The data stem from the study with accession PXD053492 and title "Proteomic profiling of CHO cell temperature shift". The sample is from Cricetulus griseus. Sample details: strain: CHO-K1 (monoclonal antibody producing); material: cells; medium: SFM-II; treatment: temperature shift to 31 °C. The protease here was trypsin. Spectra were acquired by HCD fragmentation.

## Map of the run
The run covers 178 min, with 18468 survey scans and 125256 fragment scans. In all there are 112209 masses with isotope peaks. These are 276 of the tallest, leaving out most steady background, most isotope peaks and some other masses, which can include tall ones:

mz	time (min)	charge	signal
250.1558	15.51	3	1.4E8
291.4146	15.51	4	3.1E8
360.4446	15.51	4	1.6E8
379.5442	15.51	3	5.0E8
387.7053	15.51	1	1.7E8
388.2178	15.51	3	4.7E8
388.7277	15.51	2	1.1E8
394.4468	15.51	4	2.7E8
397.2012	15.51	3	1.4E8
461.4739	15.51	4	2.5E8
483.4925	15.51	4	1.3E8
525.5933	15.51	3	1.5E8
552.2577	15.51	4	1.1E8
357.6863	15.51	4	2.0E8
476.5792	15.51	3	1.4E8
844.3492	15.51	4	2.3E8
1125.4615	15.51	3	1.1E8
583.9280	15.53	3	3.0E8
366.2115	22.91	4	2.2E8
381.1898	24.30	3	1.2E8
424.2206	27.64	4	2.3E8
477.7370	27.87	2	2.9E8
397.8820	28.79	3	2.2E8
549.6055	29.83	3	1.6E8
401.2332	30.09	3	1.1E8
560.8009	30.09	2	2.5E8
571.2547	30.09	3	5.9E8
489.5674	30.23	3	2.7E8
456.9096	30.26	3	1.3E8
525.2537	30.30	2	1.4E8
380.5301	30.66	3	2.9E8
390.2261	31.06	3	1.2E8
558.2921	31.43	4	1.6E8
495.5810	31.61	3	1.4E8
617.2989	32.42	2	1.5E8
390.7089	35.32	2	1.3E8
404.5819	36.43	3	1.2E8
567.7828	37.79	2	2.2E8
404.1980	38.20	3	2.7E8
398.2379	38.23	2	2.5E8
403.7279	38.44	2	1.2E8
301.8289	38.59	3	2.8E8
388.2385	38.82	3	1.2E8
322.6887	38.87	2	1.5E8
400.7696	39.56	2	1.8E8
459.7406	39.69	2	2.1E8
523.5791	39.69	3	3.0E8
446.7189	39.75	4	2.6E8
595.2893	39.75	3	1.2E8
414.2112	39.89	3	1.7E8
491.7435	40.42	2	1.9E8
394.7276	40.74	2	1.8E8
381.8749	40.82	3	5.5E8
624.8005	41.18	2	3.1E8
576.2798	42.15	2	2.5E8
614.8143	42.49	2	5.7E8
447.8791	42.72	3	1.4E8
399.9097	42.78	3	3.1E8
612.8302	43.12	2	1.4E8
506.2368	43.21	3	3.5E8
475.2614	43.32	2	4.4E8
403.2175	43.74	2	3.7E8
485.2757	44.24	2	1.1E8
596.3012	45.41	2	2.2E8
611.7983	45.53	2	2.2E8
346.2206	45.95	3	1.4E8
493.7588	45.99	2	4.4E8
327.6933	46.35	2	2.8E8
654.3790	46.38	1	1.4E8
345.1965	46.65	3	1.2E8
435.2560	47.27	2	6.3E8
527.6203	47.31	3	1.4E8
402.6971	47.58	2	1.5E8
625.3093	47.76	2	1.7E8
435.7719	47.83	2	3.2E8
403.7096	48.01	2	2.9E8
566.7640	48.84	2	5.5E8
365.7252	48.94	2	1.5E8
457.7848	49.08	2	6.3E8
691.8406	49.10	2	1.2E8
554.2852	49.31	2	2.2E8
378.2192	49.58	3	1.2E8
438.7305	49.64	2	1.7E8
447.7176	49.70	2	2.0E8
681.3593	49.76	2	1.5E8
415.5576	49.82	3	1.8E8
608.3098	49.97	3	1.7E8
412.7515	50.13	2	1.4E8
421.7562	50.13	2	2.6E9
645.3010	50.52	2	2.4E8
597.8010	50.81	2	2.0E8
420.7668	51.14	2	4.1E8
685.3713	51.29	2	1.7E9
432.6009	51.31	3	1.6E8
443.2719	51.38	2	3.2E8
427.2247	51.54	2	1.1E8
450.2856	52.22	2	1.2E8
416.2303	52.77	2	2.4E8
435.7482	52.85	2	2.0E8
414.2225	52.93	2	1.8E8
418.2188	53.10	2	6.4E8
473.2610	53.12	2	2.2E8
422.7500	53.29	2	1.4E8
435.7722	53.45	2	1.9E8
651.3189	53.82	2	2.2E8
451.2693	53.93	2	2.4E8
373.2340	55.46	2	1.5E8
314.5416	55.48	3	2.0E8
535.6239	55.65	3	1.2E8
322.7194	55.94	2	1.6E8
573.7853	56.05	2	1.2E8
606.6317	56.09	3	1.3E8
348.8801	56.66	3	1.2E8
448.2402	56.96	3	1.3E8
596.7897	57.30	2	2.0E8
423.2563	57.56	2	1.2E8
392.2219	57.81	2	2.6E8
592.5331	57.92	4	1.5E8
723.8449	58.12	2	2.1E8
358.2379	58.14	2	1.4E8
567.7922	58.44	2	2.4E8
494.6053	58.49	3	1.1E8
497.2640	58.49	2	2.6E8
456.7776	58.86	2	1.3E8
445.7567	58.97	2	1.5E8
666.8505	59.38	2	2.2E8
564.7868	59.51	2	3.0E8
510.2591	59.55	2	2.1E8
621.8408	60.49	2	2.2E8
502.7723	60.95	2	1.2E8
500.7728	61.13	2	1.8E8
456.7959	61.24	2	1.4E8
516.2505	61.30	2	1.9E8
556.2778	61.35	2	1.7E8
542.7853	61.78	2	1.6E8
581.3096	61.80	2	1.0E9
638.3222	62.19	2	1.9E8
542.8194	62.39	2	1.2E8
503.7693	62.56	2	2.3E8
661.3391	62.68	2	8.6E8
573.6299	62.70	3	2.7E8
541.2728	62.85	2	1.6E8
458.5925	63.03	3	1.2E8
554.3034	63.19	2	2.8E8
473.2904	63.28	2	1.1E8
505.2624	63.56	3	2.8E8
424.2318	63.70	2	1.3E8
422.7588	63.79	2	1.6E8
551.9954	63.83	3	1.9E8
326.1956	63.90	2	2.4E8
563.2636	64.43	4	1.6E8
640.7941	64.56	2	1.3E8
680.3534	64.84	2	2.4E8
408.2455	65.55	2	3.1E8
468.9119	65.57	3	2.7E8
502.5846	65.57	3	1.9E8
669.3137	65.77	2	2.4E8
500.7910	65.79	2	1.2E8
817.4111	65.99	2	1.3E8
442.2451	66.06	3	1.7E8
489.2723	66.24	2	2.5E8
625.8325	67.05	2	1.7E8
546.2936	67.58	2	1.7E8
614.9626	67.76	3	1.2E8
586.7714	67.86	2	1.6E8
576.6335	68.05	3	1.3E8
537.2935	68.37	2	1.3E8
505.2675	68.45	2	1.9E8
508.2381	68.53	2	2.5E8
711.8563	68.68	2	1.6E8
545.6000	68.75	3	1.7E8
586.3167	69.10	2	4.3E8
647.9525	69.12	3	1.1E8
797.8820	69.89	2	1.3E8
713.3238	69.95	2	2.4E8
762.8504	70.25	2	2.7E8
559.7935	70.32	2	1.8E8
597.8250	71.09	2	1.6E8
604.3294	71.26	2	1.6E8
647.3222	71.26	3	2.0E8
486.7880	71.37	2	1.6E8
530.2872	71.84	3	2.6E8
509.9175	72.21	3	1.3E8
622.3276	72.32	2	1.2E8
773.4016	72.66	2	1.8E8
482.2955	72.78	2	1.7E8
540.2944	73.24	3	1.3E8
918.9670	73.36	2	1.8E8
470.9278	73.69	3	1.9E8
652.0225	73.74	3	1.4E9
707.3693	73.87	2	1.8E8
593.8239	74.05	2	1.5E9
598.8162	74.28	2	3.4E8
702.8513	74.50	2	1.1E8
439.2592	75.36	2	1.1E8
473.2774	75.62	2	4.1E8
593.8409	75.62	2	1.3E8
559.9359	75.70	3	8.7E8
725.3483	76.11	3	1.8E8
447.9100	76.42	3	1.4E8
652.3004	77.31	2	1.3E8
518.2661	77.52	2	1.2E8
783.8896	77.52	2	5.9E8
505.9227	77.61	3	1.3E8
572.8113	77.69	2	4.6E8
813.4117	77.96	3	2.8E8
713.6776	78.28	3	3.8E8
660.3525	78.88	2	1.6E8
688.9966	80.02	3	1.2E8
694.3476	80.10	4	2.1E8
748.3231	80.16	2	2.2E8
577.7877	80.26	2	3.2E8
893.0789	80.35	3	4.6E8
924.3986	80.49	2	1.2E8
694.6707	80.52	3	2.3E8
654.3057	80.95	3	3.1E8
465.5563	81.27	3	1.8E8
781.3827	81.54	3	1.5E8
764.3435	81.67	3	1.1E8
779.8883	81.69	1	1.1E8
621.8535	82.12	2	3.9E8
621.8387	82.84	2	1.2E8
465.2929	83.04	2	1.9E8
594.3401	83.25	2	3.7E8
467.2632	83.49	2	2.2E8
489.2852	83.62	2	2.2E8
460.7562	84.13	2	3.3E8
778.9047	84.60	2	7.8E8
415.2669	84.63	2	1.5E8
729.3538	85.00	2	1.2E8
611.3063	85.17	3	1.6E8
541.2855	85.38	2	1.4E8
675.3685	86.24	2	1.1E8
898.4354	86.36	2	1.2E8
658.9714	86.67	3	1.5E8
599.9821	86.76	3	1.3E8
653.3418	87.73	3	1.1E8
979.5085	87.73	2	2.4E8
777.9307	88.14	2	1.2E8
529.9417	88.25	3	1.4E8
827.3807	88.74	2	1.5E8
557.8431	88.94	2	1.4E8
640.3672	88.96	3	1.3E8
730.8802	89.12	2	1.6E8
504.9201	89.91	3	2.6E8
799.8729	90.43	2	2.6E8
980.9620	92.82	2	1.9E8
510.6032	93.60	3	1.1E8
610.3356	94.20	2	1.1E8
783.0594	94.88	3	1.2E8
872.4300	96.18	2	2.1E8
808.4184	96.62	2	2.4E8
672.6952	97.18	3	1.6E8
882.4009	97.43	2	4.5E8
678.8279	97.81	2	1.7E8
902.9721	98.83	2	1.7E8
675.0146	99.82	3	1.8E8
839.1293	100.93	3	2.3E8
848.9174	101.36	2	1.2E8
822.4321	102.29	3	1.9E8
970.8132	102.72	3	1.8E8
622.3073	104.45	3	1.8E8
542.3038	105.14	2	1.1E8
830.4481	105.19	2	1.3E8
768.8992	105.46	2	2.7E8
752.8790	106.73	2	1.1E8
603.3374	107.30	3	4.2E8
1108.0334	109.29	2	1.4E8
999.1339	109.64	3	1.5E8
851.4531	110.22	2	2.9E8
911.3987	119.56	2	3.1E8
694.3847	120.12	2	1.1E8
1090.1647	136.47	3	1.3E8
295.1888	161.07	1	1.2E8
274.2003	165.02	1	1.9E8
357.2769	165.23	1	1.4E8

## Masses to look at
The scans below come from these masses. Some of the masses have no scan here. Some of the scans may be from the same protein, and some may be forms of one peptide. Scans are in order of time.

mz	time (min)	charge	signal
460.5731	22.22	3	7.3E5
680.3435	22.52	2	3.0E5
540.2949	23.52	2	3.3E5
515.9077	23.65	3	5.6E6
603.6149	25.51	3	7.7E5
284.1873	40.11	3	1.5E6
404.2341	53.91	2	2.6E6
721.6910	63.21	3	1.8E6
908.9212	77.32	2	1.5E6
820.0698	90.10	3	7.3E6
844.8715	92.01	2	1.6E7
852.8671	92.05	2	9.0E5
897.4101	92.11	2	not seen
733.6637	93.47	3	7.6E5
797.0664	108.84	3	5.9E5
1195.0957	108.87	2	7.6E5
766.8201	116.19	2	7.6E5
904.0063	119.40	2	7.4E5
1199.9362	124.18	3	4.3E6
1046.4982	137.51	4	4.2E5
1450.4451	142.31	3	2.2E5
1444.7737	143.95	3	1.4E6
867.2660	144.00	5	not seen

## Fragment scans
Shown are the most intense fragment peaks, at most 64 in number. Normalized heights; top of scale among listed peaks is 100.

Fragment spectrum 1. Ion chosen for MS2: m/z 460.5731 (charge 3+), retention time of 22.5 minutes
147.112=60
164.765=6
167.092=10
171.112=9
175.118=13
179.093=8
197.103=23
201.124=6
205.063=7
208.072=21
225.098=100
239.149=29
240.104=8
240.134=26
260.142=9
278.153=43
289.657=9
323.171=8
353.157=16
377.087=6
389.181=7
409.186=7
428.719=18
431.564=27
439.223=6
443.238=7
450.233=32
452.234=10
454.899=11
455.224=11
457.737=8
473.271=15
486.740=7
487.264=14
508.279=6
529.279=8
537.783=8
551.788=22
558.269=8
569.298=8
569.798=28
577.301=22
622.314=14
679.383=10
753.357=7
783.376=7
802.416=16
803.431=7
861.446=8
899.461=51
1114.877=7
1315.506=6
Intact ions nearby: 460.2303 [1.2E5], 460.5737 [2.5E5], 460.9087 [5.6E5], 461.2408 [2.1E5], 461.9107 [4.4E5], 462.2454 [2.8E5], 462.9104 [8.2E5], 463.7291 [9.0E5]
Best candidate: SHQKPPQGIEMK
ID confidence: 99%
Source protein: Phosphoacetylglucosamine mutase (Pgm3, G3GTC9)
Ion assignments: y1 at 147.112 | internal GI at 171.112 | a2 at 197.103 | b2 at 225.098 | y2-H2O at 260.142 | y2 at 278.153 | b5++ at 289.657 | internal PPQ at 323.171 | b3 at 353.157 | y3-H2O at 389.181 | y11+++ at 431.564 | y8++ at 450.233 | precursor-NH3+++ at 454.899 | b9++ at 487.264 | b10++ at 551.788 | y10-H2O++ at 569.298 | y10-NH3++ at 569.798 | y5 at 577.301 | y7 at 802.416 | y8 at 899.461

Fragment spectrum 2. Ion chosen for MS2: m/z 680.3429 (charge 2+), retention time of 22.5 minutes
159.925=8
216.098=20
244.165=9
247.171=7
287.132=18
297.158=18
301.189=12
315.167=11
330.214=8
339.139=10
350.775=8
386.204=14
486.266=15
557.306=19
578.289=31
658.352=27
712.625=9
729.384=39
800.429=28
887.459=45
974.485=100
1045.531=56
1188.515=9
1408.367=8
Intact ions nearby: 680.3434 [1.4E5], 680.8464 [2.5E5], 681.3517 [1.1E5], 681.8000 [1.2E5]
Best candidate: VSQASSAATAGQGPK
ID confidence: 99%
Source protein: G patch domain containing 8 (Gpatch8, G3HLK6)
Ion assignments: internal SQ at 216.098 | y2 at 244.165 | b3-H2O at 297.158 | y3 at 301.189 | b3 at 315.167 | b4 at 386.204 | y5 at 486.266 | y6 at 557.306 | y13-H2O++ at 578.289 | y7 at 658.352 | y8 at 729.384 | y9 at 800.429 | y10 at 887.459 | y11 at 974.485 | y12 at 1045.531

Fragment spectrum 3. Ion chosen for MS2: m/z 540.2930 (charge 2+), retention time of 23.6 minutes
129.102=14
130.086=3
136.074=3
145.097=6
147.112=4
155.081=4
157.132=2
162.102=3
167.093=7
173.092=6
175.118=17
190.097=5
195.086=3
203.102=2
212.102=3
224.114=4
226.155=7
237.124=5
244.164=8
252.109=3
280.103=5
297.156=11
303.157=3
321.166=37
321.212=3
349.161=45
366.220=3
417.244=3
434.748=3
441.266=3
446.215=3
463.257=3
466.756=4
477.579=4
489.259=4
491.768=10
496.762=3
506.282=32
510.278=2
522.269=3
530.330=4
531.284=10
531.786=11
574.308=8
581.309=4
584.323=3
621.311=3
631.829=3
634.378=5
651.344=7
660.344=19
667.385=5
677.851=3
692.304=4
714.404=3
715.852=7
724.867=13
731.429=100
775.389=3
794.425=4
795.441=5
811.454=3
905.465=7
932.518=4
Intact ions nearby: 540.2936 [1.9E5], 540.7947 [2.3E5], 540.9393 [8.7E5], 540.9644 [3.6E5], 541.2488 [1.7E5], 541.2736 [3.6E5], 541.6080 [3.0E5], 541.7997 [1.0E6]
Best candidate: PGGHPKPPHR
ID confidence: 99%
Source protein: Splicing factor proline/glutamine rich (polypyrimidine tract binding protein associated) (Sfpq, A0A8C2LX33)
Ion assignments: b2 at 155.081 | internal GH-CO at 167.093 | y1 at 175.118 | internal GH at 195.086 | b3 at 212.102 | internal PK at 226.155 | internal GGH at 252.109 | a4 at 321.166 | b4 at 349.161 | y6++ at 366.220 | y7++ at 434.748 | b5 at 446.215 | y8++ at 463.257 | y4-NH3 at 489.259 | y9++ at 491.768 | y4 at 506.282 | precursor-H2O++ at 531.284 | precursor-NH3++ at 531.786 | b6 at 574.308 | y5 at 634.378 | y6-NH3 at 714.404 | y6 at 731.429 | b9 at 905.465

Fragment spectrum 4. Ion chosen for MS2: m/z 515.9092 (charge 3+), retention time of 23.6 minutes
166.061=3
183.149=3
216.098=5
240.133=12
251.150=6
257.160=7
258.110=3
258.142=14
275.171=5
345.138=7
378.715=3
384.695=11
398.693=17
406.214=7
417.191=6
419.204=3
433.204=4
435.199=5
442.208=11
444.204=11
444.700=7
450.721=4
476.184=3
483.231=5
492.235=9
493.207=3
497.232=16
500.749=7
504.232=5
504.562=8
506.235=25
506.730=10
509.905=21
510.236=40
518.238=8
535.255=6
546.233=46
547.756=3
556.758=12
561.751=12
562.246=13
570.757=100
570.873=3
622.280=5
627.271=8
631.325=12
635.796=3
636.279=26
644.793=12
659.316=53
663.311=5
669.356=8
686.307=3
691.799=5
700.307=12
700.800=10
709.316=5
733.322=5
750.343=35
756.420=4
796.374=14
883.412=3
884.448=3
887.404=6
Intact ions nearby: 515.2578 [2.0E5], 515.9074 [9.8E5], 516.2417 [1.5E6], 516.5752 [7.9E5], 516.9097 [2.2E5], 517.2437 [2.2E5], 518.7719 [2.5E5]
Best candidate: RMEELHSQEMQK
ID confidence: 99%
Source protein: Splicing factor proline/glutamine rich (polypyrimidine tract binding protein associated) (Sfpq, A0A8C2LX33)
Ion assignments: internal SQ at 216.098 | internal LH at 251.150 | y2-H2O at 257.160 | internal QE at 258.110 | y2-NH3 at 258.142 | y2 at 275.171 | internal SQE at 345.138 | b6++ at 398.693 | y3 at 406.214 | b3 at 417.191 | b7-H2O++ at 433.204 | y7-H2O++ at 435.199 | b7++ at 442.208 | y7++ at 444.204 | internal SQEM at 476.184 | y8-NH3++ at 492.235 | b8-H2O++ at 497.232 | y8++ at 500.749 | b8++ at 506.235 | precursor-H2O+++ at 509.905 | precursor-NH3+++ at 510.236 | a4 at 518.238 | y4 at 535.255 | b4 at 546.233 | y9-NH3++ at 556.758 | b9-H2O++ at 561.751 | b9-NH3++ at 562.246 | b9++ at 570.757 | b10-H2O++ at 627.271 | a5 at 631.325 | b10++ at 636.279 | b5 at 659.316 | y5 at 663.311 | y11-H2O++ at 686.307 | b11-NH3++ at 691.799 | b11++ at 700.307 | y6-NH3 at 733.322 | y6 at 750.343 | b6 at 796.374 | b7 at 883.412 | y7 at 887.404

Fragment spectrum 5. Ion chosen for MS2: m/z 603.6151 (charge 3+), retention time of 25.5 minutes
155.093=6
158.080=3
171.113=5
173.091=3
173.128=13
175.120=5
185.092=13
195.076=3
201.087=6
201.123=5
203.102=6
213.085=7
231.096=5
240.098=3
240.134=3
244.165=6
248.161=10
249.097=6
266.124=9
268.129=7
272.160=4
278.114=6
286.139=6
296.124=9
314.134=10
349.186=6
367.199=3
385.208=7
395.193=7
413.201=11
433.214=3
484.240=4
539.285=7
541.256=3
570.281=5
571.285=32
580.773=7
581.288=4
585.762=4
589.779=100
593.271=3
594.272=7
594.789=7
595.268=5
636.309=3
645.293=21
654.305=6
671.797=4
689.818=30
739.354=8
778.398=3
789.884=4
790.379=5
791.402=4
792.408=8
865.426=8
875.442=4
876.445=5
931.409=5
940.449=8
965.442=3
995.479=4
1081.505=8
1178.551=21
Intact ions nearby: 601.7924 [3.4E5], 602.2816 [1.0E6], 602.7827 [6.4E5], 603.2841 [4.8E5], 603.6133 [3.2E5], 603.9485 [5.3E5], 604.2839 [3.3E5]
Best candidate: ETTVAEPSESGDKTETK
ID confidence: 99%
Source protein: G patch domain containing 8 (Gpatch8, G3HLK6)
Ion assignments: internal VA at 171.113 | internal AE-CO at 173.091 | internal TV-CO at 173.128 | internal PS at 185.092 | internal AE at 201.087 | internal TV at 201.123 | a2 at 203.102 | b2-H2O at 213.085 | b2 at 231.096 | y2 at 248.161 | internal TVA at 272.160 | b3-H2O at 314.134 | b4-H2O at 413.201 | y8++ at 433.214 | b5-H2O at 484.240 | y10++ at 541.256 | y11-H2O++ at 580.773 | y11++ at 589.779 | y12-H2O++ at 645.293 | y12++ at 654.305 | y13++ at 689.818 | y14++ at 739.354 | y7 at 778.398 | y15++ at 789.884 | y15++ isotope at 790.379 | y8 at 865.426 | y10 at 1081.505 | y11 at 1178.551

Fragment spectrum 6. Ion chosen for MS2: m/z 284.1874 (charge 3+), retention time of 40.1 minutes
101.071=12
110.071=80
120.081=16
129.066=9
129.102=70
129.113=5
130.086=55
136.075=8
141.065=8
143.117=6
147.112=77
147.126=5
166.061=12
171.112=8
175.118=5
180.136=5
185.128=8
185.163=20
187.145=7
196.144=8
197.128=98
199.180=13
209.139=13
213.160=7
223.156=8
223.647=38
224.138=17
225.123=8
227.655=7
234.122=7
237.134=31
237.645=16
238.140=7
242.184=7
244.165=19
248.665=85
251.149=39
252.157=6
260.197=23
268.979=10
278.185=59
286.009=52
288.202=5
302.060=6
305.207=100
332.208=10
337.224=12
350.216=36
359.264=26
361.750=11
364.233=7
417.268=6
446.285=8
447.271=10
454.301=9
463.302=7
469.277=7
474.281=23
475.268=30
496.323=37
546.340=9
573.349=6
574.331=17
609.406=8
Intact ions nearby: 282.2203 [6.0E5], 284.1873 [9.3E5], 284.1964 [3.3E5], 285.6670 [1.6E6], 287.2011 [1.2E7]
Best candidate: QLLHVIK
ID confidence: 98%
Source protein: ESF1 homolog isoform X3 (Esf1, A0A9J7JV48)
Ion assignments: a1 at 101.071 | immonium H at 110.071 | y1-H2O at 129.102 | y1-NH3 at 130.086 | y1 at 147.112 | y3++ at 180.136 | internal VI-CO at 185.163 | internal HV-CO at 209.139 | internal VI at 213.160 | internal LH-CO at 223.156 | b2-H2O at 224.138 | b2-NH3 at 225.123 | internal HV at 237.134 | b4-H2O++ at 237.645 | y2-H2O at 242.184 | y4++ at 248.665 | internal LH at 251.149 | y2 at 260.197 | precursor-H2O+++ at 278.185 | y5++ at 305.207 | b3-H2O at 337.224 | internal LHV at 350.216 | y3 at 359.264 | y6++ at 361.750 | internal LLH at 364.233 | internal LLHV at 463.302 | b4-H2O at 474.281 | b4-NH3 at 475.268 | y4 at 496.323 | b5-H2O at 573.349 | b5-NH3 at 574.331 | y5 at 609.406

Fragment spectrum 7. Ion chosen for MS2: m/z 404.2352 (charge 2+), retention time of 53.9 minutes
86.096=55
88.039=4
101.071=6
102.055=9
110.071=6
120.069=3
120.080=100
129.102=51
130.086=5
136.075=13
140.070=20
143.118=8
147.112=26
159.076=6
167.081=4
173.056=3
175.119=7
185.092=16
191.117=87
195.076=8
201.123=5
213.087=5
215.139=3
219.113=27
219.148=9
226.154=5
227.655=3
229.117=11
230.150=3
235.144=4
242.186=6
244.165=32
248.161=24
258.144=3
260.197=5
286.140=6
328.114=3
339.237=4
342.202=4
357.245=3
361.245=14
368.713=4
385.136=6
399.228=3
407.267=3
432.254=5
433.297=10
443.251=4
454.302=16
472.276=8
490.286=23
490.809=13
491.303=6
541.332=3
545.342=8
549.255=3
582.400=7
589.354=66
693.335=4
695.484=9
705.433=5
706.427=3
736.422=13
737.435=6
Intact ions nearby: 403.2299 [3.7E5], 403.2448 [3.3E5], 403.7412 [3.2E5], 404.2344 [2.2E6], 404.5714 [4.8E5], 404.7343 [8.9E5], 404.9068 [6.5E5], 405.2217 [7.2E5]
Best candidate: AFVELTK
ID confidence: 90%
Source protein: Phosphoacetylglucosamine mutase (Pgm3, G3GTC9)
Ion assignments: immonium L/I at 86.096 | immonium E at 102.055 | immonium F at 120.080 | y1-H2O at 129.102 | y1-NH3 at 130.086 | y1 at 147.112 | a2 at 191.117 | internal VE-CO at 201.123 | internal LT at 215.139 | b2 at 219.113 | internal VE at 229.117 | y2-H2O at 230.150 | y2 at 248.161 | internal VEL at 342.202 | y3 at 361.245 | y6++ at 368.713 | internal VELT at 443.251 | y4-H2O at 472.276 | y4 at 490.286 | y5 at 589.354 | y6 at 736.422

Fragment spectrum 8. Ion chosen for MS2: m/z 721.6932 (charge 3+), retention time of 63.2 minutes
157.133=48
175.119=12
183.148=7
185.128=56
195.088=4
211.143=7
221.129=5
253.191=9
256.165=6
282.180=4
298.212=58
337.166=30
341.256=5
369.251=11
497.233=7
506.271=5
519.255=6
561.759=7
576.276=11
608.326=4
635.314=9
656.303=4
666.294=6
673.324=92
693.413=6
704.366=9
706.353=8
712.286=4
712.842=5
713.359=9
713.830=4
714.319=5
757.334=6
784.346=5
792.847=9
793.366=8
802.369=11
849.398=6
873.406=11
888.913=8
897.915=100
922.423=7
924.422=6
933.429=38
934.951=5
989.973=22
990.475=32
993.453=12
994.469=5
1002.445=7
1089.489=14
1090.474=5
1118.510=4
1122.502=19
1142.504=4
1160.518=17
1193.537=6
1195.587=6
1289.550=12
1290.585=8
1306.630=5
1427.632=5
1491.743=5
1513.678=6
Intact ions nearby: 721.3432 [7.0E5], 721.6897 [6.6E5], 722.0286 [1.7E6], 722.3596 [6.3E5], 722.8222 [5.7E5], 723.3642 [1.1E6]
Best candidate: ALLAPLASHEASEAEPGSQER
ID confidence: 99%
Source protein: Kinesin light chain (Klc2, G3I2F0)
Ion assignments: a2 at 157.133 | y1 at 175.119 | internal PL-CO at 183.148 | b2 at 185.128 | internal PL at 211.143 | internal LAP at 282.180 | b3 at 298.212 | y6++ at 337.166 | a4 at 341.256 | b4 at 369.251 | internal PLASH at 506.271 | y4 at 519.255 | y5 at 576.276 | internal PLASHE at 635.314 | y6-NH3 at 656.303 | y6 at 673.324 | y14++ at 757.334 | y7-H2O at 784.346 | y15++ at 792.847 | y7 at 802.369 | y16++ at 849.398 | y8 at 873.406 | y17-H2O++ at 888.913 | y17++ at 897.915 | y18-H2O++ at 924.422 | y18++ at 933.429 | y19++ at 989.973 | y19++ isotope at 990.475 | y9 at 1002.445 | y10 at 1089.489 | y11-H2O at 1142.504 | y11 at 1160.518 | y12 at 1289.550 | y14 at 1513.678

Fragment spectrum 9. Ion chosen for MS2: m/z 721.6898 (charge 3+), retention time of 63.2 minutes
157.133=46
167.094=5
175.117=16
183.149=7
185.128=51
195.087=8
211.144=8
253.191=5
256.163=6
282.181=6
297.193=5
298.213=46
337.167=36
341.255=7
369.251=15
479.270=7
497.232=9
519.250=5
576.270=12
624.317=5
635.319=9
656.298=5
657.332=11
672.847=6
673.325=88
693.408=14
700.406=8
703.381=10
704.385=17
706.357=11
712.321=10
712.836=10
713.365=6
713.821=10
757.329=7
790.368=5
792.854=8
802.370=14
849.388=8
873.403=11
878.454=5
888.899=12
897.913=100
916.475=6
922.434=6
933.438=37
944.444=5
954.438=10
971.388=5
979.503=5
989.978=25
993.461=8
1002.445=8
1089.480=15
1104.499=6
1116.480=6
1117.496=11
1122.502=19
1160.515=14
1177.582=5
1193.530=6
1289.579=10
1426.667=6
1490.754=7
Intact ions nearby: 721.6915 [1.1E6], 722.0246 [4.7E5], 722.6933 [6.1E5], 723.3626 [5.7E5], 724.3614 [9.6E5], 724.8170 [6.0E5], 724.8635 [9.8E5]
The same precursor as scan 8 and at about the same time. Shared peaks include scan 8's y10, y11, y14++, y15++, y16++, y17++, y18++ and y19++.
Best candidate: ALLAPLASHEASEAEPGSQER
ID confidence: 99%
Source protein: Kinesin light chain (Klc2, G3I2F0)
Ion assignments: a2 at 157.133 | y1 at 175.117 | internal PL-CO at 183.149 | b2 at 185.128 | internal PL at 211.144 | internal LAP at 282.181 | b3 at 298.213 | y6++ at 337.167 | a4 at 341.255 | b4 at 369.251 | y4 at 519.250 | y5 at 576.270 | y6-NH3 at 656.298 | y6 at 673.325 | y13++ at 713.821 | y14++ at 757.329 | y15++ at 792.854 | y7 at 802.370 | y16++ at 849.388 | y8 at 873.403 | y17-H2O++ at 888.899 | y17++ at 897.913 | y18++ at 933.438 | y19++ at 989.978 | y9 at 1002.445 | y10 at 1089.480 | y11 at 1160.515 | y12 at 1289.579 | b15 at 1490.754

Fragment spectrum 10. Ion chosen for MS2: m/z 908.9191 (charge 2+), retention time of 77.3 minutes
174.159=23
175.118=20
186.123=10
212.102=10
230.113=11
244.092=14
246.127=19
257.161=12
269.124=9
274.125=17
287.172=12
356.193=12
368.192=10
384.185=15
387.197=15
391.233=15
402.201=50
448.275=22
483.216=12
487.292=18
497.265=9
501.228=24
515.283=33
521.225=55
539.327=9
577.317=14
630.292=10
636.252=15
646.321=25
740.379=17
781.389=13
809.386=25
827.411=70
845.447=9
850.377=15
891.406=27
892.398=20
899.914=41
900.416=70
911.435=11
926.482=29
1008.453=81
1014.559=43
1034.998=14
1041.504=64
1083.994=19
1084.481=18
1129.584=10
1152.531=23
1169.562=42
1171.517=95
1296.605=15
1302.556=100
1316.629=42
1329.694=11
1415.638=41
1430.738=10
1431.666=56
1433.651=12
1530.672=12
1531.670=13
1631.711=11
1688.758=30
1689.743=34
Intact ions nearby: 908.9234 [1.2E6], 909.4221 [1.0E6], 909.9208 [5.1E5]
Best candidate: KGTDIMYTGTIDC[Carbamidomethyl]WR
ID confidence: 99%
Source protein: ADP/ATP translocase (Slc25a5, A0A8C2LJ81)
Ion assignments: y1 at 175.118 | b2 at 186.123 | b3 at 287.172 | b4-H2O at 384.185 | b4 at 402.201 | b5-H2O at 497.265 | b5 at 515.283 | y3 at 521.225 | y4 at 636.252 | b6 at 646.321 | a7 at 781.389 | b7 at 809.386 | y6 at 850.377 | precursor-H2O++ at 899.914 | precursor-NH3++ at 900.416 | y8 at 1008.453 | y9 at 1171.517 | b12 at 1296.605 | y10 at 1302.556 | y11 at 1415.638 | y12 at 1530.672 | y12 isotope at 1531.670 | y13 at 1631.711 | y14 at 1688.758
Probably mixed in: VGTQDFQDVSYESTLK [z=2] - y4 at 448.275 | b5 at 501.228 | y5 at 577.317 | y6 at 740.379 | y7 at 827.411 | y8 at 926.482 | y9 at 1041.504 | y10 at 1169.562 | y11 at 1316.629 | y12 at 1431.666

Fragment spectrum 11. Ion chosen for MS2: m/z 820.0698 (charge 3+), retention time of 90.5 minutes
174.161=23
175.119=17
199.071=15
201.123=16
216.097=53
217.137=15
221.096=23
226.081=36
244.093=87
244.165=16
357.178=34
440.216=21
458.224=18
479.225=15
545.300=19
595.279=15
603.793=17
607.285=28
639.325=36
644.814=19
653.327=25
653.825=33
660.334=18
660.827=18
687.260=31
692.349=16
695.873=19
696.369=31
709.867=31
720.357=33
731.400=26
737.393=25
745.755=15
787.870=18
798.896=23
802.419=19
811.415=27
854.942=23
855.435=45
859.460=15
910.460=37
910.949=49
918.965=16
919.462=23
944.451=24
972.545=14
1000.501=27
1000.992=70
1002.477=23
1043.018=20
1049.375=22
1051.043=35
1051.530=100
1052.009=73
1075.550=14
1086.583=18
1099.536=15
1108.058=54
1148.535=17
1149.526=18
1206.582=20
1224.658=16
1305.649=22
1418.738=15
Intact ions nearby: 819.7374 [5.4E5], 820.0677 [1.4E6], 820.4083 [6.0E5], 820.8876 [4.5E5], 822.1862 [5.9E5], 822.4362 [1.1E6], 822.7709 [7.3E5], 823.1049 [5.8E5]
Best candidate: NELTYQLEQDHNLQSVLQER with an M+1 precursor
ID confidence: 65%
Runners-up: NELTYQLEQ[Deamidated]DHNLQSVLQER, probability 15%
Source protein: ATP-dependent RNA helicase A (Dhx9, A0A9J7G2T1), if the peptide is right
Ion assignments, taking the likeliest candidate: y1 at 175.119 | a2 at 216.097 | b2-H2O at 226.081 | b2 at 244.093 | b3 at 357.178 | b4-H2O at 440.216 | b4 at 458.224 | y4 at 545.300 | y11-H2O++ at 660.827 | y6 at 731.400 | y14++ at 854.942 | y7 at 859.460 | y15-NH3++ at 910.460 | y15++ at 918.965 | y15++ isotope at 919.462 | y8 at 972.545 | y16++ at 1000.501 | y9 at 1086.583

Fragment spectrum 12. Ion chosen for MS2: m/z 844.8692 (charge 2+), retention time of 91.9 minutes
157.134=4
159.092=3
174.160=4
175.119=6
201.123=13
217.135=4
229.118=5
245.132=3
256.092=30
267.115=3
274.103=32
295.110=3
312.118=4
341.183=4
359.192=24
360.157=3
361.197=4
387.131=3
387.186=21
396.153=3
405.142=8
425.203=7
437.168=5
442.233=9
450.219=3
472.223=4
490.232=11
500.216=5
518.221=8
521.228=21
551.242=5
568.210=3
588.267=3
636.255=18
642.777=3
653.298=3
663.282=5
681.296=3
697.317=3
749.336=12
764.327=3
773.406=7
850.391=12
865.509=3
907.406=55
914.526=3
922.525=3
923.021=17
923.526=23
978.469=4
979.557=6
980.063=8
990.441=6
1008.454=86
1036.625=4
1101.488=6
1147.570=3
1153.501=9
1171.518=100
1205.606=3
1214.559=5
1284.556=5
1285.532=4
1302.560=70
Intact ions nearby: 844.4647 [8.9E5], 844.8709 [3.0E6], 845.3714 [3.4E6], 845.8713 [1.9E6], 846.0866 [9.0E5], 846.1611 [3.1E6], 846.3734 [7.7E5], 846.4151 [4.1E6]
Compared with scan 10, this peptide measures about 128.10 Da lighter. The peaks in common include that scan's y1, y3, y4, y6, y8, y9 and y10. Moved by the same mass: scan 10's b4 to 274.103 (b3 here), b5 to 387.186 (b4 here), b7 to 681.296 (b6 here).
Best candidate: GTDIMYTGTIDC[Carbamidomethyl]WR
ID confidence: 99%
Source protein: ADP/ATP translocase (Slc25a5, A0A8C2LJ81)
Ion assignments: immonium W at 159.092 | y1 at 175.119 | internal DI-CO at 201.123 | internal IM-CO at 217.135 | internal DI at 229.118 | internal IM at 245.132 | b3-H2O at 256.092 | internal MY-CO at 267.115 | b3 at 274.103 | internal MY at 295.110 | a4 at 359.192 | internal DIM at 360.157 | y2 at 361.197 | b4 at 387.186 | b5-H2O at 500.216 | y3 at 521.228 | y4 at 636.255 | y10-H2O++ at 642.777 | a6 at 653.298 | b6-H2O at 663.282 | b6 at 681.296 | y5 at 749.336 | b7-H2O at 764.327 | y6 at 850.391 | y7 at 907.406 | y8-H2O at 990.441 | y8 at 1008.454 | y9-H2O at 1153.501 | y9 at 1171.518 | y10-H2O at 1284.556 | y10-NH3 at 1285.532 | y10 at 1302.560

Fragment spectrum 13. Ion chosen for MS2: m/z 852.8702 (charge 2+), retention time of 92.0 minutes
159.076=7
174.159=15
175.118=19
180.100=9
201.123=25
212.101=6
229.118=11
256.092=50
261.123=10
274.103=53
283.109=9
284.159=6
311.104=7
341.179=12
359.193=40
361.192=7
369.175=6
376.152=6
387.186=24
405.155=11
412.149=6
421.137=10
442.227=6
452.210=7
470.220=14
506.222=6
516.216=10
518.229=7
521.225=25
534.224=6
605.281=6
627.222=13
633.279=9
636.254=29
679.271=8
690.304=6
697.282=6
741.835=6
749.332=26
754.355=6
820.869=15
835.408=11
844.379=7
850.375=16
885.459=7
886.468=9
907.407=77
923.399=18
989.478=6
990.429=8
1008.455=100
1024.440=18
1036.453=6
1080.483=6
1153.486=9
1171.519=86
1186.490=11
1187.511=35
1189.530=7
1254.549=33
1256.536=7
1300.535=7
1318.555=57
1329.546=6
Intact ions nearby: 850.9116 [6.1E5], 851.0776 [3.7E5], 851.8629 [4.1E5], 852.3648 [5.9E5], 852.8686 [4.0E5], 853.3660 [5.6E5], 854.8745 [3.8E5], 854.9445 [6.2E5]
Compared with scan 12, this peptide measures about 16.00 Da heavier. Shared peaks include scan 12's y2, y3, y4, y5, y6, y7, y8 and y9. Moved by the same mass: scan 12's b6 to 697.282, y10 to 1318.555.
Best candidate: GTDIM[Oxidation]YTGTIDC[Carbamidomethyl]WR
ID confidence: 99%
Source protein: ADP/ATP translocase (Slc25a5, A0A8C2LJ81)
Ion assignments: b2 at 159.076 | y1 at 175.118 | internal DI-CO at 201.123 | internal DI at 229.118 | b3-H2O at 256.092 | b3 at 274.103 | internal M[Oxidation]Y-CO at 283.109 | internal M[Oxidation]Y at 311.104 | a4 at 359.193 | y2 at 361.192 | b4-H2O at 369.175 | internal DIM[Oxidation] at 376.152 | b4 at 387.186 | internal M[Oxidation]YT at 412.149 | b5-CH4SO at 470.220 | a5 at 506.222 | b5-H2O at 516.216 | y3 at 521.225 | b5 at 534.224 | y4 at 636.254 | b6-H2O at 679.271 | b6 at 697.282 | y5 at 749.332 | precursor-CH4SO++ at 820.869 | y6 at 850.375 | y7 at 907.407 | y8-H2O at 990.429 | y8 at 1008.455 | y9 at 1171.519 | y10-CH4SO at 1254.549 | y10-H2O at 1300.535 | y10 at 1318.555

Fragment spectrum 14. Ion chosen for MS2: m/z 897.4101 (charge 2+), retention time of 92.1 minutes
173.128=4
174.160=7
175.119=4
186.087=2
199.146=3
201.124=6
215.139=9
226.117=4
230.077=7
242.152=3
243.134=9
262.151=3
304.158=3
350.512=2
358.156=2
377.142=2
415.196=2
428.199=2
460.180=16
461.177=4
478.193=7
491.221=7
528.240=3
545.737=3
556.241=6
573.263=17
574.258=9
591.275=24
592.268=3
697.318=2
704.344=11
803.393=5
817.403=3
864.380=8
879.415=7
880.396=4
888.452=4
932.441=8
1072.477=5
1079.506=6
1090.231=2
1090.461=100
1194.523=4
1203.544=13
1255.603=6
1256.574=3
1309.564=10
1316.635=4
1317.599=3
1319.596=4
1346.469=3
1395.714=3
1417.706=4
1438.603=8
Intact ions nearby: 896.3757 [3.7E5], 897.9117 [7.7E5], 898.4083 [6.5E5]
Best candidate: ELLEDDFEVNVNDSR
ID confidence: 99%
Source protein: ESF1 homolog isoform X3 (Esf1, A0A9J7JV48)
Ion assignments: y1 at 175.119 | a2 at 215.139 | b2 at 243.134 | y2 at 262.151 | y4 at 491.221 | y5-NH3 at 573.263 | y7 at 803.393 | y8 at 932.441 | b9-H2O at 1072.477 | y9 at 1079.506 | y10 at 1194.523 | y11 at 1309.564 | y12 at 1438.603

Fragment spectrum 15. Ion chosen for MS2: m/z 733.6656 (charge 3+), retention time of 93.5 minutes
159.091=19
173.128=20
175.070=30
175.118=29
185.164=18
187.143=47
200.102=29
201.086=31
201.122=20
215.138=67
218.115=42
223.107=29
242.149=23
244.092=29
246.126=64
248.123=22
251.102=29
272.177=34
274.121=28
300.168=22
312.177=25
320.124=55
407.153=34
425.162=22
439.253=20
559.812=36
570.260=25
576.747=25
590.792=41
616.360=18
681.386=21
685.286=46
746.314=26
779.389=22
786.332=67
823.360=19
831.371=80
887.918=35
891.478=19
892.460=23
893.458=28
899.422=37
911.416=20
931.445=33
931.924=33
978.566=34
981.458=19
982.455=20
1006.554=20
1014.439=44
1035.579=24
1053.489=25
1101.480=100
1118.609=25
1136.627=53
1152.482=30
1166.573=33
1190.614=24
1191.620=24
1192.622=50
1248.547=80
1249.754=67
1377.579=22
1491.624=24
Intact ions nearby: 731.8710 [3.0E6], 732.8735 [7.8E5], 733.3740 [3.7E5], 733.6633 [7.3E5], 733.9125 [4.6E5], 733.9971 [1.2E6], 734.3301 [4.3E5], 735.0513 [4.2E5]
Best candidate: SSYSLGLNEFSDLTDEEHR
ID confidence: 99%
Source protein: Protein CTLA-2-beta (I79_023037, G3IGW0)
Ion assignments: b2 at 175.070 | y1 at 175.118 | y2 at 312.177 | b3-H2O at 320.124 | b4-H2O at 407.153 | b4 at 425.162 | y4 at 570.260 | y5 at 685.286 | y12++ at 746.314 | y6 at 786.332 | y14++ at 831.371 | y15++ at 887.918 | y7 at 899.422 | y16++ at 931.445 | y8 at 1014.439 | y9 at 1101.480 | y10 at 1248.547 | y11 at 1377.579 | y12 at 1491.624

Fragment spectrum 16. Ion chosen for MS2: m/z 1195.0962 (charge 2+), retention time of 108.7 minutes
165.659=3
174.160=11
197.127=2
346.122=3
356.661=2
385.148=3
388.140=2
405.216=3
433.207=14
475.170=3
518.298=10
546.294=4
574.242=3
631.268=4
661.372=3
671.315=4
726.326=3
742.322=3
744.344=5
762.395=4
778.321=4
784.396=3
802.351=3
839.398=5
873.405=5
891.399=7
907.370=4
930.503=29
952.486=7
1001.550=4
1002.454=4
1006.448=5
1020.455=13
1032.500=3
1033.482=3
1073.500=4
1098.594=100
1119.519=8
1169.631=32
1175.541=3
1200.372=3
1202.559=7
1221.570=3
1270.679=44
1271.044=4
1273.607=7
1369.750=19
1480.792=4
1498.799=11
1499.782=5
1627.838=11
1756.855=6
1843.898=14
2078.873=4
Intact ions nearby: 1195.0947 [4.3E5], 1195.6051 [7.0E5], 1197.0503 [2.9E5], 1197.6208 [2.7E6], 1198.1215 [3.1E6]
Best candidate: LGFDISEEEVTAPAPATC[Carbamidomethyl]QILK
ID confidence: 99%
Source protein: Phospholysine phosphohistidine inorganic pyrophosphate phosphatase (Lhpp, A0A8C2MTG4)
Ion assignments: internal SEE at 346.122 | b4 at 433.207 | internal SEEE at 475.170 | a5 at 518.298 | b5 at 546.294 | y5 at 661.372 | internal PATC[Carbamidomethyl]QI at 671.315 | b7-H2O at 744.344 | b8-H2O at 873.405 | b8 at 891.399 | y8 at 930.503 | y9 at 1001.550 | b9-H2O at 1002.454 | b9 at 1020.455 | y10 at 1098.594 | b10 at 1119.519 | y11 at 1169.631 | b11-H2O at 1202.559 | y12 at 1270.679 | b12-H2O at 1273.607 | y13 at 1369.750 | y14-H2O at 1480.792 | y14 at 1498.799 | y15 at 1627.838 | y16 at 1756.855 | y17 at 1843.898

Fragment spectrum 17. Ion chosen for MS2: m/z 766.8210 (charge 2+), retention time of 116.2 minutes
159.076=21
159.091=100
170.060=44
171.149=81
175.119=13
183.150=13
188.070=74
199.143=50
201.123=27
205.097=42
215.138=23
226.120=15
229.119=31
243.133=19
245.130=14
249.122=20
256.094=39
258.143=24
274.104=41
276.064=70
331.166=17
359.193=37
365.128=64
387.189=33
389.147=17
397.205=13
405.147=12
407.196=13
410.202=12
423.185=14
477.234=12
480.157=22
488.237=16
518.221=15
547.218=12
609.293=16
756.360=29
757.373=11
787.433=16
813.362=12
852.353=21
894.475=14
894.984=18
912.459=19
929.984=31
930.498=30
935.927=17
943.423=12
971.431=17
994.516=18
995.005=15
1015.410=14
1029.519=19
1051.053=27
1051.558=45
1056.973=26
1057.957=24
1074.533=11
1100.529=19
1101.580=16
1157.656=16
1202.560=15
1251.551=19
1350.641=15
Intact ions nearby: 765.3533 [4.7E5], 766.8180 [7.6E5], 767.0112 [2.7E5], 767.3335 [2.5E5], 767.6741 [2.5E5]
Compared with scan 12, the neutral mass is about 156.10 Da lighter. The peaks in common include that scan's b3 and b4. Moved by the same mass: scan 12's y2 to 205.097 (y1 here), y3 to 365.128 (y2 here), y4 to 480.157 (y3 here), y8 to 852.353 (y7 here), y9 to 1015.410 (y8 here).
Best candidate: GTDIMYTGTIDC[Carbamidomethyl]W
ID confidence: 99%
Source protein: ADP/ATP translocase (Slc25a5, A0A8C2LJ81)
Ion assignments: b2 at 159.076 | immonium W at 159.091 | y1 at 205.097 | b3-H2O at 256.094 | b3 at 274.104 | a4 at 359.193 | y2 at 365.128 | b4 at 387.189 | internal IDC[Carbamidomethyl] at 389.147 | internal YTGT at 423.185 | y3 at 480.157 | b5 at 518.221 | y7 at 852.353 | y8 at 1015.410

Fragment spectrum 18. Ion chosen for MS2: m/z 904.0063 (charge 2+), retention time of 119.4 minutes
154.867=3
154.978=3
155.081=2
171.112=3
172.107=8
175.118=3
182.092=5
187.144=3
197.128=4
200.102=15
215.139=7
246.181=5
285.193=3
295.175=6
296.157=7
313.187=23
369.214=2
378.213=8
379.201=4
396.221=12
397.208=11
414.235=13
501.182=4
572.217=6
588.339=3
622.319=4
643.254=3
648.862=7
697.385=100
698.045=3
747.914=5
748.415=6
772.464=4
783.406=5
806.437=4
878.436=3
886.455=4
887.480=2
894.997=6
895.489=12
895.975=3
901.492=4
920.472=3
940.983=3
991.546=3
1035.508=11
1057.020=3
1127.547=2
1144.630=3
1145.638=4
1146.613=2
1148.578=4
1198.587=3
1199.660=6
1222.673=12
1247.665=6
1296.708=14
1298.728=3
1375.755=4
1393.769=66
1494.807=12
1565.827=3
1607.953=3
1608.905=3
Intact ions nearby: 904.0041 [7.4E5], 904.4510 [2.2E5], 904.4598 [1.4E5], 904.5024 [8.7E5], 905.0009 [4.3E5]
Best candidate: QALTPPGLQEAINDLVK
ID confidence: 90%
Source protein: Phosphoacetylglucosamine mutase (Pgm3, G3GTC9)
Ion assignments: internal PG at 155.081 | internal GL at 171.112 | a2 at 172.107 | b2-H2O at 182.092 | internal LT-CO at 187.144 | internal LT-H2O at 197.128 | b2 at 200.102 | internal LT at 215.139 | y2 at 246.181 | a3 at 285.193 | b3-H2O at 295.175 | b3-NH3 at 296.157 | b3 at 313.187 | b4-H2O at 396.221 | b4-NH3 at 397.208 | b4 at 414.235 | y5 at 588.339 | internal PPGLQE at 622.319 | y12++ at 648.862 | y13++ at 697.385 | y14++ at 747.914 | y14++ isotope at 748.415 | y7 at 772.464 | precursor-H2O++ at 894.997 | precursor-NH3++ at 895.489 | y8 at 901.492 | y11 at 1199.660 | y12 at 1296.708 | y13-H2O at 1375.755 | y13 at 1393.769 | y14 at 1494.807

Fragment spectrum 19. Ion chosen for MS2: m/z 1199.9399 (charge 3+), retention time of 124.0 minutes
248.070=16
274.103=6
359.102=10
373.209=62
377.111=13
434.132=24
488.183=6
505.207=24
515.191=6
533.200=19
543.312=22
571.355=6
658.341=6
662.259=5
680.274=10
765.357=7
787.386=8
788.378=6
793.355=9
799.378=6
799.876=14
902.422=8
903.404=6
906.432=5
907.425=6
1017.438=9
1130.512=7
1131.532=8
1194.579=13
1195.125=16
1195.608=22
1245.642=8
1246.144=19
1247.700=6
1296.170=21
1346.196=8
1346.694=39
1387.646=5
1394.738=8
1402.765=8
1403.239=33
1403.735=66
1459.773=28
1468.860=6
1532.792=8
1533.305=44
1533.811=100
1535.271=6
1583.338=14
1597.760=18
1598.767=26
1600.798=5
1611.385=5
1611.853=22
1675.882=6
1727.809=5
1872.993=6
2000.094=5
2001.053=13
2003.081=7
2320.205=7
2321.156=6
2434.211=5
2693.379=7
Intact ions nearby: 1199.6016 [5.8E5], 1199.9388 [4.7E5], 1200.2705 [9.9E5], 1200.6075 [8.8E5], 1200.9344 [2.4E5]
Best candidate: C[Carbamidomethyl]SEGVFLLTTTPRPVIVEPLEQ[Deamidated]LDDEDGLPEK
ID confidence: 70%
Source protein: Splicing factor proline/glutamine rich (polypyrimidine tract binding protein associated) (Sfpq, A0A8C2LX33), if the peptide is right
Ion assignments: b2 at 248.070 | internal SEG at 274.103 | b3-H2O at 359.102 | y3 at 373.209 | b3 at 377.111 | b4 at 434.132 | a5 at 505.207 | b5-H2O at 515.191 | b5 at 533.200 | y5 at 543.312 | y6 at 658.341 | b6-H2O at 662.259 | b6 at 680.274 | a7 at 765.357 | y7 at 787.386 | b7 at 793.355 | y14++ at 799.876 | y8 at 902.422 | b8 at 906.432 | y9 at 1017.438 | y10 at 1130.512 | y21++ at 1195.125 | y22++ at 1245.642 | y22++ isotope at 1246.144 | y23++ at 1296.170 | y24++ at 1346.694 | y25-NH3++ at 1394.738 | y25++ at 1403.239 | y25++ isotope at 1403.735 | y26++ at 1459.773 | y27++ at 1533.305 | y27++ isotope at 1533.811 | y14 at 1598.767 | y30++ at 1675.882 | y15 at 1727.809

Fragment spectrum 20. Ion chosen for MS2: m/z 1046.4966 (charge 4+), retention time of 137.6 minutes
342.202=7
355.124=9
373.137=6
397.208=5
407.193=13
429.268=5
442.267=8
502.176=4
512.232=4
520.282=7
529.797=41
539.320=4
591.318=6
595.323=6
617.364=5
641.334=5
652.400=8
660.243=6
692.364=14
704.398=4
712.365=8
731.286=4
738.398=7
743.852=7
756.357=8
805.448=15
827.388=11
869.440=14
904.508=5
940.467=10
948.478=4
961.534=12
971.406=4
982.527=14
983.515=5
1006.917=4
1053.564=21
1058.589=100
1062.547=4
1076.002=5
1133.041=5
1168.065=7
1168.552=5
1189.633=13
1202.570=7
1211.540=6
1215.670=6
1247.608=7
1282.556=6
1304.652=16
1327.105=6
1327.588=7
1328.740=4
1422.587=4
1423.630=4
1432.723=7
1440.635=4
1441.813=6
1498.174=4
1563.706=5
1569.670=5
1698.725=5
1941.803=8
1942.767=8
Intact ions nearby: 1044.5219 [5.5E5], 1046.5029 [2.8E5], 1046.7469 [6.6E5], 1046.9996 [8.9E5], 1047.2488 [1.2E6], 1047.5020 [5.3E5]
Best candidate: LIDPLGEMLAPSWEEHATC[Carbamidomethyl]LASAEEQDMPGVLTAIMEK
ID confidence: 90%
Source protein: Phosphoacetylglucosamine mutase (Pgm3, G3GTC9)
Ion assignments: b3 at 342.202 | internal EQD-H2O at 355.124 | internal EQD at 373.137 | internal PLGE at 397.208 | y3 at 407.193 | internal EEQD at 502.176 | y4 at 520.282 | y10++ at 529.797 | internal PGVLTA at 539.320 | y5 at 591.318 | y11++ at 595.323 | internal PLGEML at 641.334 | y6 at 692.364 | b7 at 738.398 | y7 at 805.448 | b8 at 869.440 | y8 at 904.508 | y9 at 961.534 | b9 at 982.527 | b10 at 1053.564 | y10 at 1058.589 | b19++ at 1076.002 | b21++ at 1168.065 | y11 at 1189.633 | b22-H2O++ at 1202.570 | y12 at 1304.652 | y13 at 1432.723

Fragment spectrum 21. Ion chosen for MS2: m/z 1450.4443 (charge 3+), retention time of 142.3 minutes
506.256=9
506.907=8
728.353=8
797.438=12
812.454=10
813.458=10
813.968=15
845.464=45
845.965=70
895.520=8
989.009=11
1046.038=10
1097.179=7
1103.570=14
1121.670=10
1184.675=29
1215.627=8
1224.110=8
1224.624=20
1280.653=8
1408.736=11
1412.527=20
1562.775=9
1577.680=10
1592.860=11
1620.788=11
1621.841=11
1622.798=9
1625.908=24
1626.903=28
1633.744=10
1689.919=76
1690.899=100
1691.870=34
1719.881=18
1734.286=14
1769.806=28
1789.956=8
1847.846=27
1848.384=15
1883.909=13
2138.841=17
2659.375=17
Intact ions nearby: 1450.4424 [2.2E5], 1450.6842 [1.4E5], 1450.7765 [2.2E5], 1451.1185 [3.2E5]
Best candidate: VFLSPDLEHQLQNVVQELDLEIVPPPVDPSM[Oxidation]PVILNIGK with an M+1 precursor
ID confidence: 55%
Source protein: ATP-dependent RNA helicase A (Dhx9, A0A9J7G2T1), if the peptide is right
Ion assignments: internal PPPVD at 506.256 | y16-CH4SO++ at 813.458 | y16++ at 845.464 | y16++ isotope at 845.965 | b17++ at 989.009 | y11 at 1184.675 | b21-NH3++ at 1215.627 | b21++ at 1224.110 | b22++ at 1280.653 | y15 at 1592.860 | y16-CH4SO at 1625.908 | y16-CH4SO isotope at 1626.903 | y16 at 1689.919 | b15 at 1719.881 | b23 at 2659.375

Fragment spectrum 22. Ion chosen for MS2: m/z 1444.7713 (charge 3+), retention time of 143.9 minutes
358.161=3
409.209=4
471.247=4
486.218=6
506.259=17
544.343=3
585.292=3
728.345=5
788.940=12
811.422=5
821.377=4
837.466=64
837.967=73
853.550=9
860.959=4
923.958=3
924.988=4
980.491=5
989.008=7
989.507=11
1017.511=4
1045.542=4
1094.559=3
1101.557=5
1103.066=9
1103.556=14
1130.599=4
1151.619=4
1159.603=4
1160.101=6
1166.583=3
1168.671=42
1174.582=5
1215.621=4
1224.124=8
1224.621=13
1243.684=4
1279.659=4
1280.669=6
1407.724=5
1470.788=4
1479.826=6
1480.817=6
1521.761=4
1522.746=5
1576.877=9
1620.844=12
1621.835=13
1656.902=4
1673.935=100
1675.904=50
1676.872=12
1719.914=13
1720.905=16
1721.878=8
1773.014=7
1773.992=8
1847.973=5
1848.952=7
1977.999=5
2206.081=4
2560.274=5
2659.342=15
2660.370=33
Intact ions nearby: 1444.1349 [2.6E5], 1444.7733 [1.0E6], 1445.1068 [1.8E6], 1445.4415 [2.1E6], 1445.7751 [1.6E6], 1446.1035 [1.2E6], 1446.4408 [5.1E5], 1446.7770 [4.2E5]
Best candidate: VFLSPDLEHQLQNVVQELDLEIVPPPVDPSMPVILNIGK
ID confidence: 99%
Source protein: ATP-dependent RNA helicase A (Dhx9, A0A9J7G2T1)
Ion assignments: internal DLE at 358.161 | internal PPVD at 409.209 | internal ELDL at 471.247 | internal QELD at 486.218 | internal PPPVD at 506.259 | y5 at 544.343 | y15++ at 788.940 | y16++ at 837.466 | y16++ isotope at 837.967 | y8 at 853.550 | b17-NH3++ at 980.491 | b17++ at 989.008 | b17++ isotope at 989.507 | b18++ at 1045.542 | b19-NH3++ at 1094.559 | b19++ at 1103.066 | b20++ at 1159.603 | b20++ isotope at 1160.101 | b10 at 1166.583 | y11 at 1168.671 | b21-NH3++ at 1215.621 | b21++ at 1224.124 | b21++ isotope at 1224.621 | b11 at 1279.659 | b22++ at 1280.669 | b12 at 1407.724 | y14 at 1479.826 | y14 isotope at 1480.817 | b13 at 1521.761 | y15 at 1576.877 | b14 at 1620.844 | b14 isotope at 1621.835 | y16-NH3 at 1656.902 | y16 at 1673.935 | b15 at 1719.914 | b15 isotope at 1720.905 | y17 at 1773.014 | b16 at 1847.973

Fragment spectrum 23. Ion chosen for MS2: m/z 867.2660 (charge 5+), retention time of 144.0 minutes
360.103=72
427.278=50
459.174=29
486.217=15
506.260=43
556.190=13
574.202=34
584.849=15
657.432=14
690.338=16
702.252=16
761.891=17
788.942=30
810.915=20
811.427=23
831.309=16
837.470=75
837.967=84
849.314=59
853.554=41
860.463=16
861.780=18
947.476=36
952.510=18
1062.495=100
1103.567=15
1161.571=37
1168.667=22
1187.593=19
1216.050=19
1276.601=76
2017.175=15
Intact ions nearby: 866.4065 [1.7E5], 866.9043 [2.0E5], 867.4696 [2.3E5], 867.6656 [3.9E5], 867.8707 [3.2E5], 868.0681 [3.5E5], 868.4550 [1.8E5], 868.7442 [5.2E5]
The same neutral mass as scan 22, at another charge and at about the same time. The peaks in common include that scan's y8, y11, y15++ and y16++.
Best candidate: VFLSPDLEHQLQNVVQELDLEIVPPPVDPSMPVILNIGK
ID confidence: 60%
Source protein: ATP-dependent RNA helicase A (Dhx9, A0A9J7G2T1), if the peptide is right
Ion assignments: y8++ at 427.278 | internal PPPVD at 506.260 | y11++ at 584.849 | y6 at 657.432 | y15++ at 788.942 | b14++ at 810.915 | y16++ at 837.470 | y16++ isotope at 837.967 | y8 at 853.554 | b15++ at 860.463 | y11 at 1168.667

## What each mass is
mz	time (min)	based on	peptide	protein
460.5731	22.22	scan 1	SHQKPPQGIEMK	Pgm3
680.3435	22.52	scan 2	VSQASSAATAGQGPK	Gpatch8
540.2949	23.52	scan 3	PGGHPKPPHR	Sfpq
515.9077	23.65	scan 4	RMEELHSQEMQK	Sfpq
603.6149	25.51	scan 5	ETTVAEPSESGDKTETK	Gpatch8
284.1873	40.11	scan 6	QLLHVIK	Esf1
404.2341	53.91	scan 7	AFVELTK	Pgm3
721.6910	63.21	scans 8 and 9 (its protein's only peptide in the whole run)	ALLAPLASHEASEAEPGSQER	Klc2 (rests on one peptide)
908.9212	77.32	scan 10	KGTDIMYTGTIDC[Carbamidomethyl]WR	Slc25a5
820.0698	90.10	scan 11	NELTYQLEQDHNLQSVLQER with an M+1 precursor (uncertain)	Dhx9, if the peptide is right
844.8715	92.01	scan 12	GTDIMYTGTIDC[Carbamidomethyl]WR	Slc25a5
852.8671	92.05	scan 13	GTDIM[Oxidation]YTGTIDC[Carbamidomethyl]WR	Slc25a5
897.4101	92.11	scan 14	ELLEDDFEVNVNDSR	Esf1
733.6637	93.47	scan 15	SSYSLGLNEFSDLTDEEHR	Protein CTLA-2-beta (G3IGW0)
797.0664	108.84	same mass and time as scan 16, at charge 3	LGFDISEEEVTAPAPATC[Carbamidomethyl]QILK	Lhpp
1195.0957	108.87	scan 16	LGFDISEEEVTAPAPATC[Carbamidomethyl]QILK	Lhpp
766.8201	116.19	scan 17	GTDIMYTGTIDC[Carbamidomethyl]W	Slc25a5
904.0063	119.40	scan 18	QALTPPGLQEAINDLVK	Pgm3
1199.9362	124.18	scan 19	C[Carbamidomethyl]SEGVFLLTTTPRPVIVEPLEQ[Deamidated]LDDEDGLPEK (uncertain)	Sfpq, if the peptide is right
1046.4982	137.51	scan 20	LIDPLGEMLAPSWEEHATC[Carbamidomethyl]LASAEEQDMPGVLTAIMEK	Pgm3
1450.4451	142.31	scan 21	VFLSPDLEHQLQNVVQELDLEIVPPPVDPSM[Oxidation]PVILNIGK with an M+1 precursor (uncertain)	Dhx9, if the peptide is right
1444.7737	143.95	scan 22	VFLSPDLEHQLQNVVQELDLEIVPPPVDPSMPVILNIGK	Dhx9
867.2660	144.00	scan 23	VFLSPDLEHQLQNVVQELDLEIVPPPVDPSMPVILNIGK (uncertain)	Dhx9, if the peptide is right

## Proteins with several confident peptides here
- Scans 1, 7, 18 and 20: 4 peptides of Phosphoacetylglucosamine mutase (Pgm3, G3GTC9). These scans cover residues 75-112, 190-196, 256-267 and 470-486 of its 542 residues.
- Scans 2 and 5: 2 peptides of G patch domain containing 8 (Gpatch8, G3HLK6). These scans cover residues 467-483 and 512-526 of its 1490 residues.
- Scans 3 and 4: 2 peptides of Splicing factor proline/glutamine rich (polypyrimidine tract binding protein associated) (Sfpq, A0A8C2LX33). These scans cover residues 223-232 and 544-555 of its 703 residues. Scan 19 may belong here too.
- Scans 6 and 14: 2 peptides of ESF1 homolog isoform X3 (Esf1, A0A9J7JV48). These scans cover residues 567-573 and 730-744 of its 834 residues.
- Scans 10, 12, 13 and 17: 3 peptides of ADP/ATP translocase (Slc25a5, A0A8C2LJ81). These scans cover residues 245-259 of its 298 residues.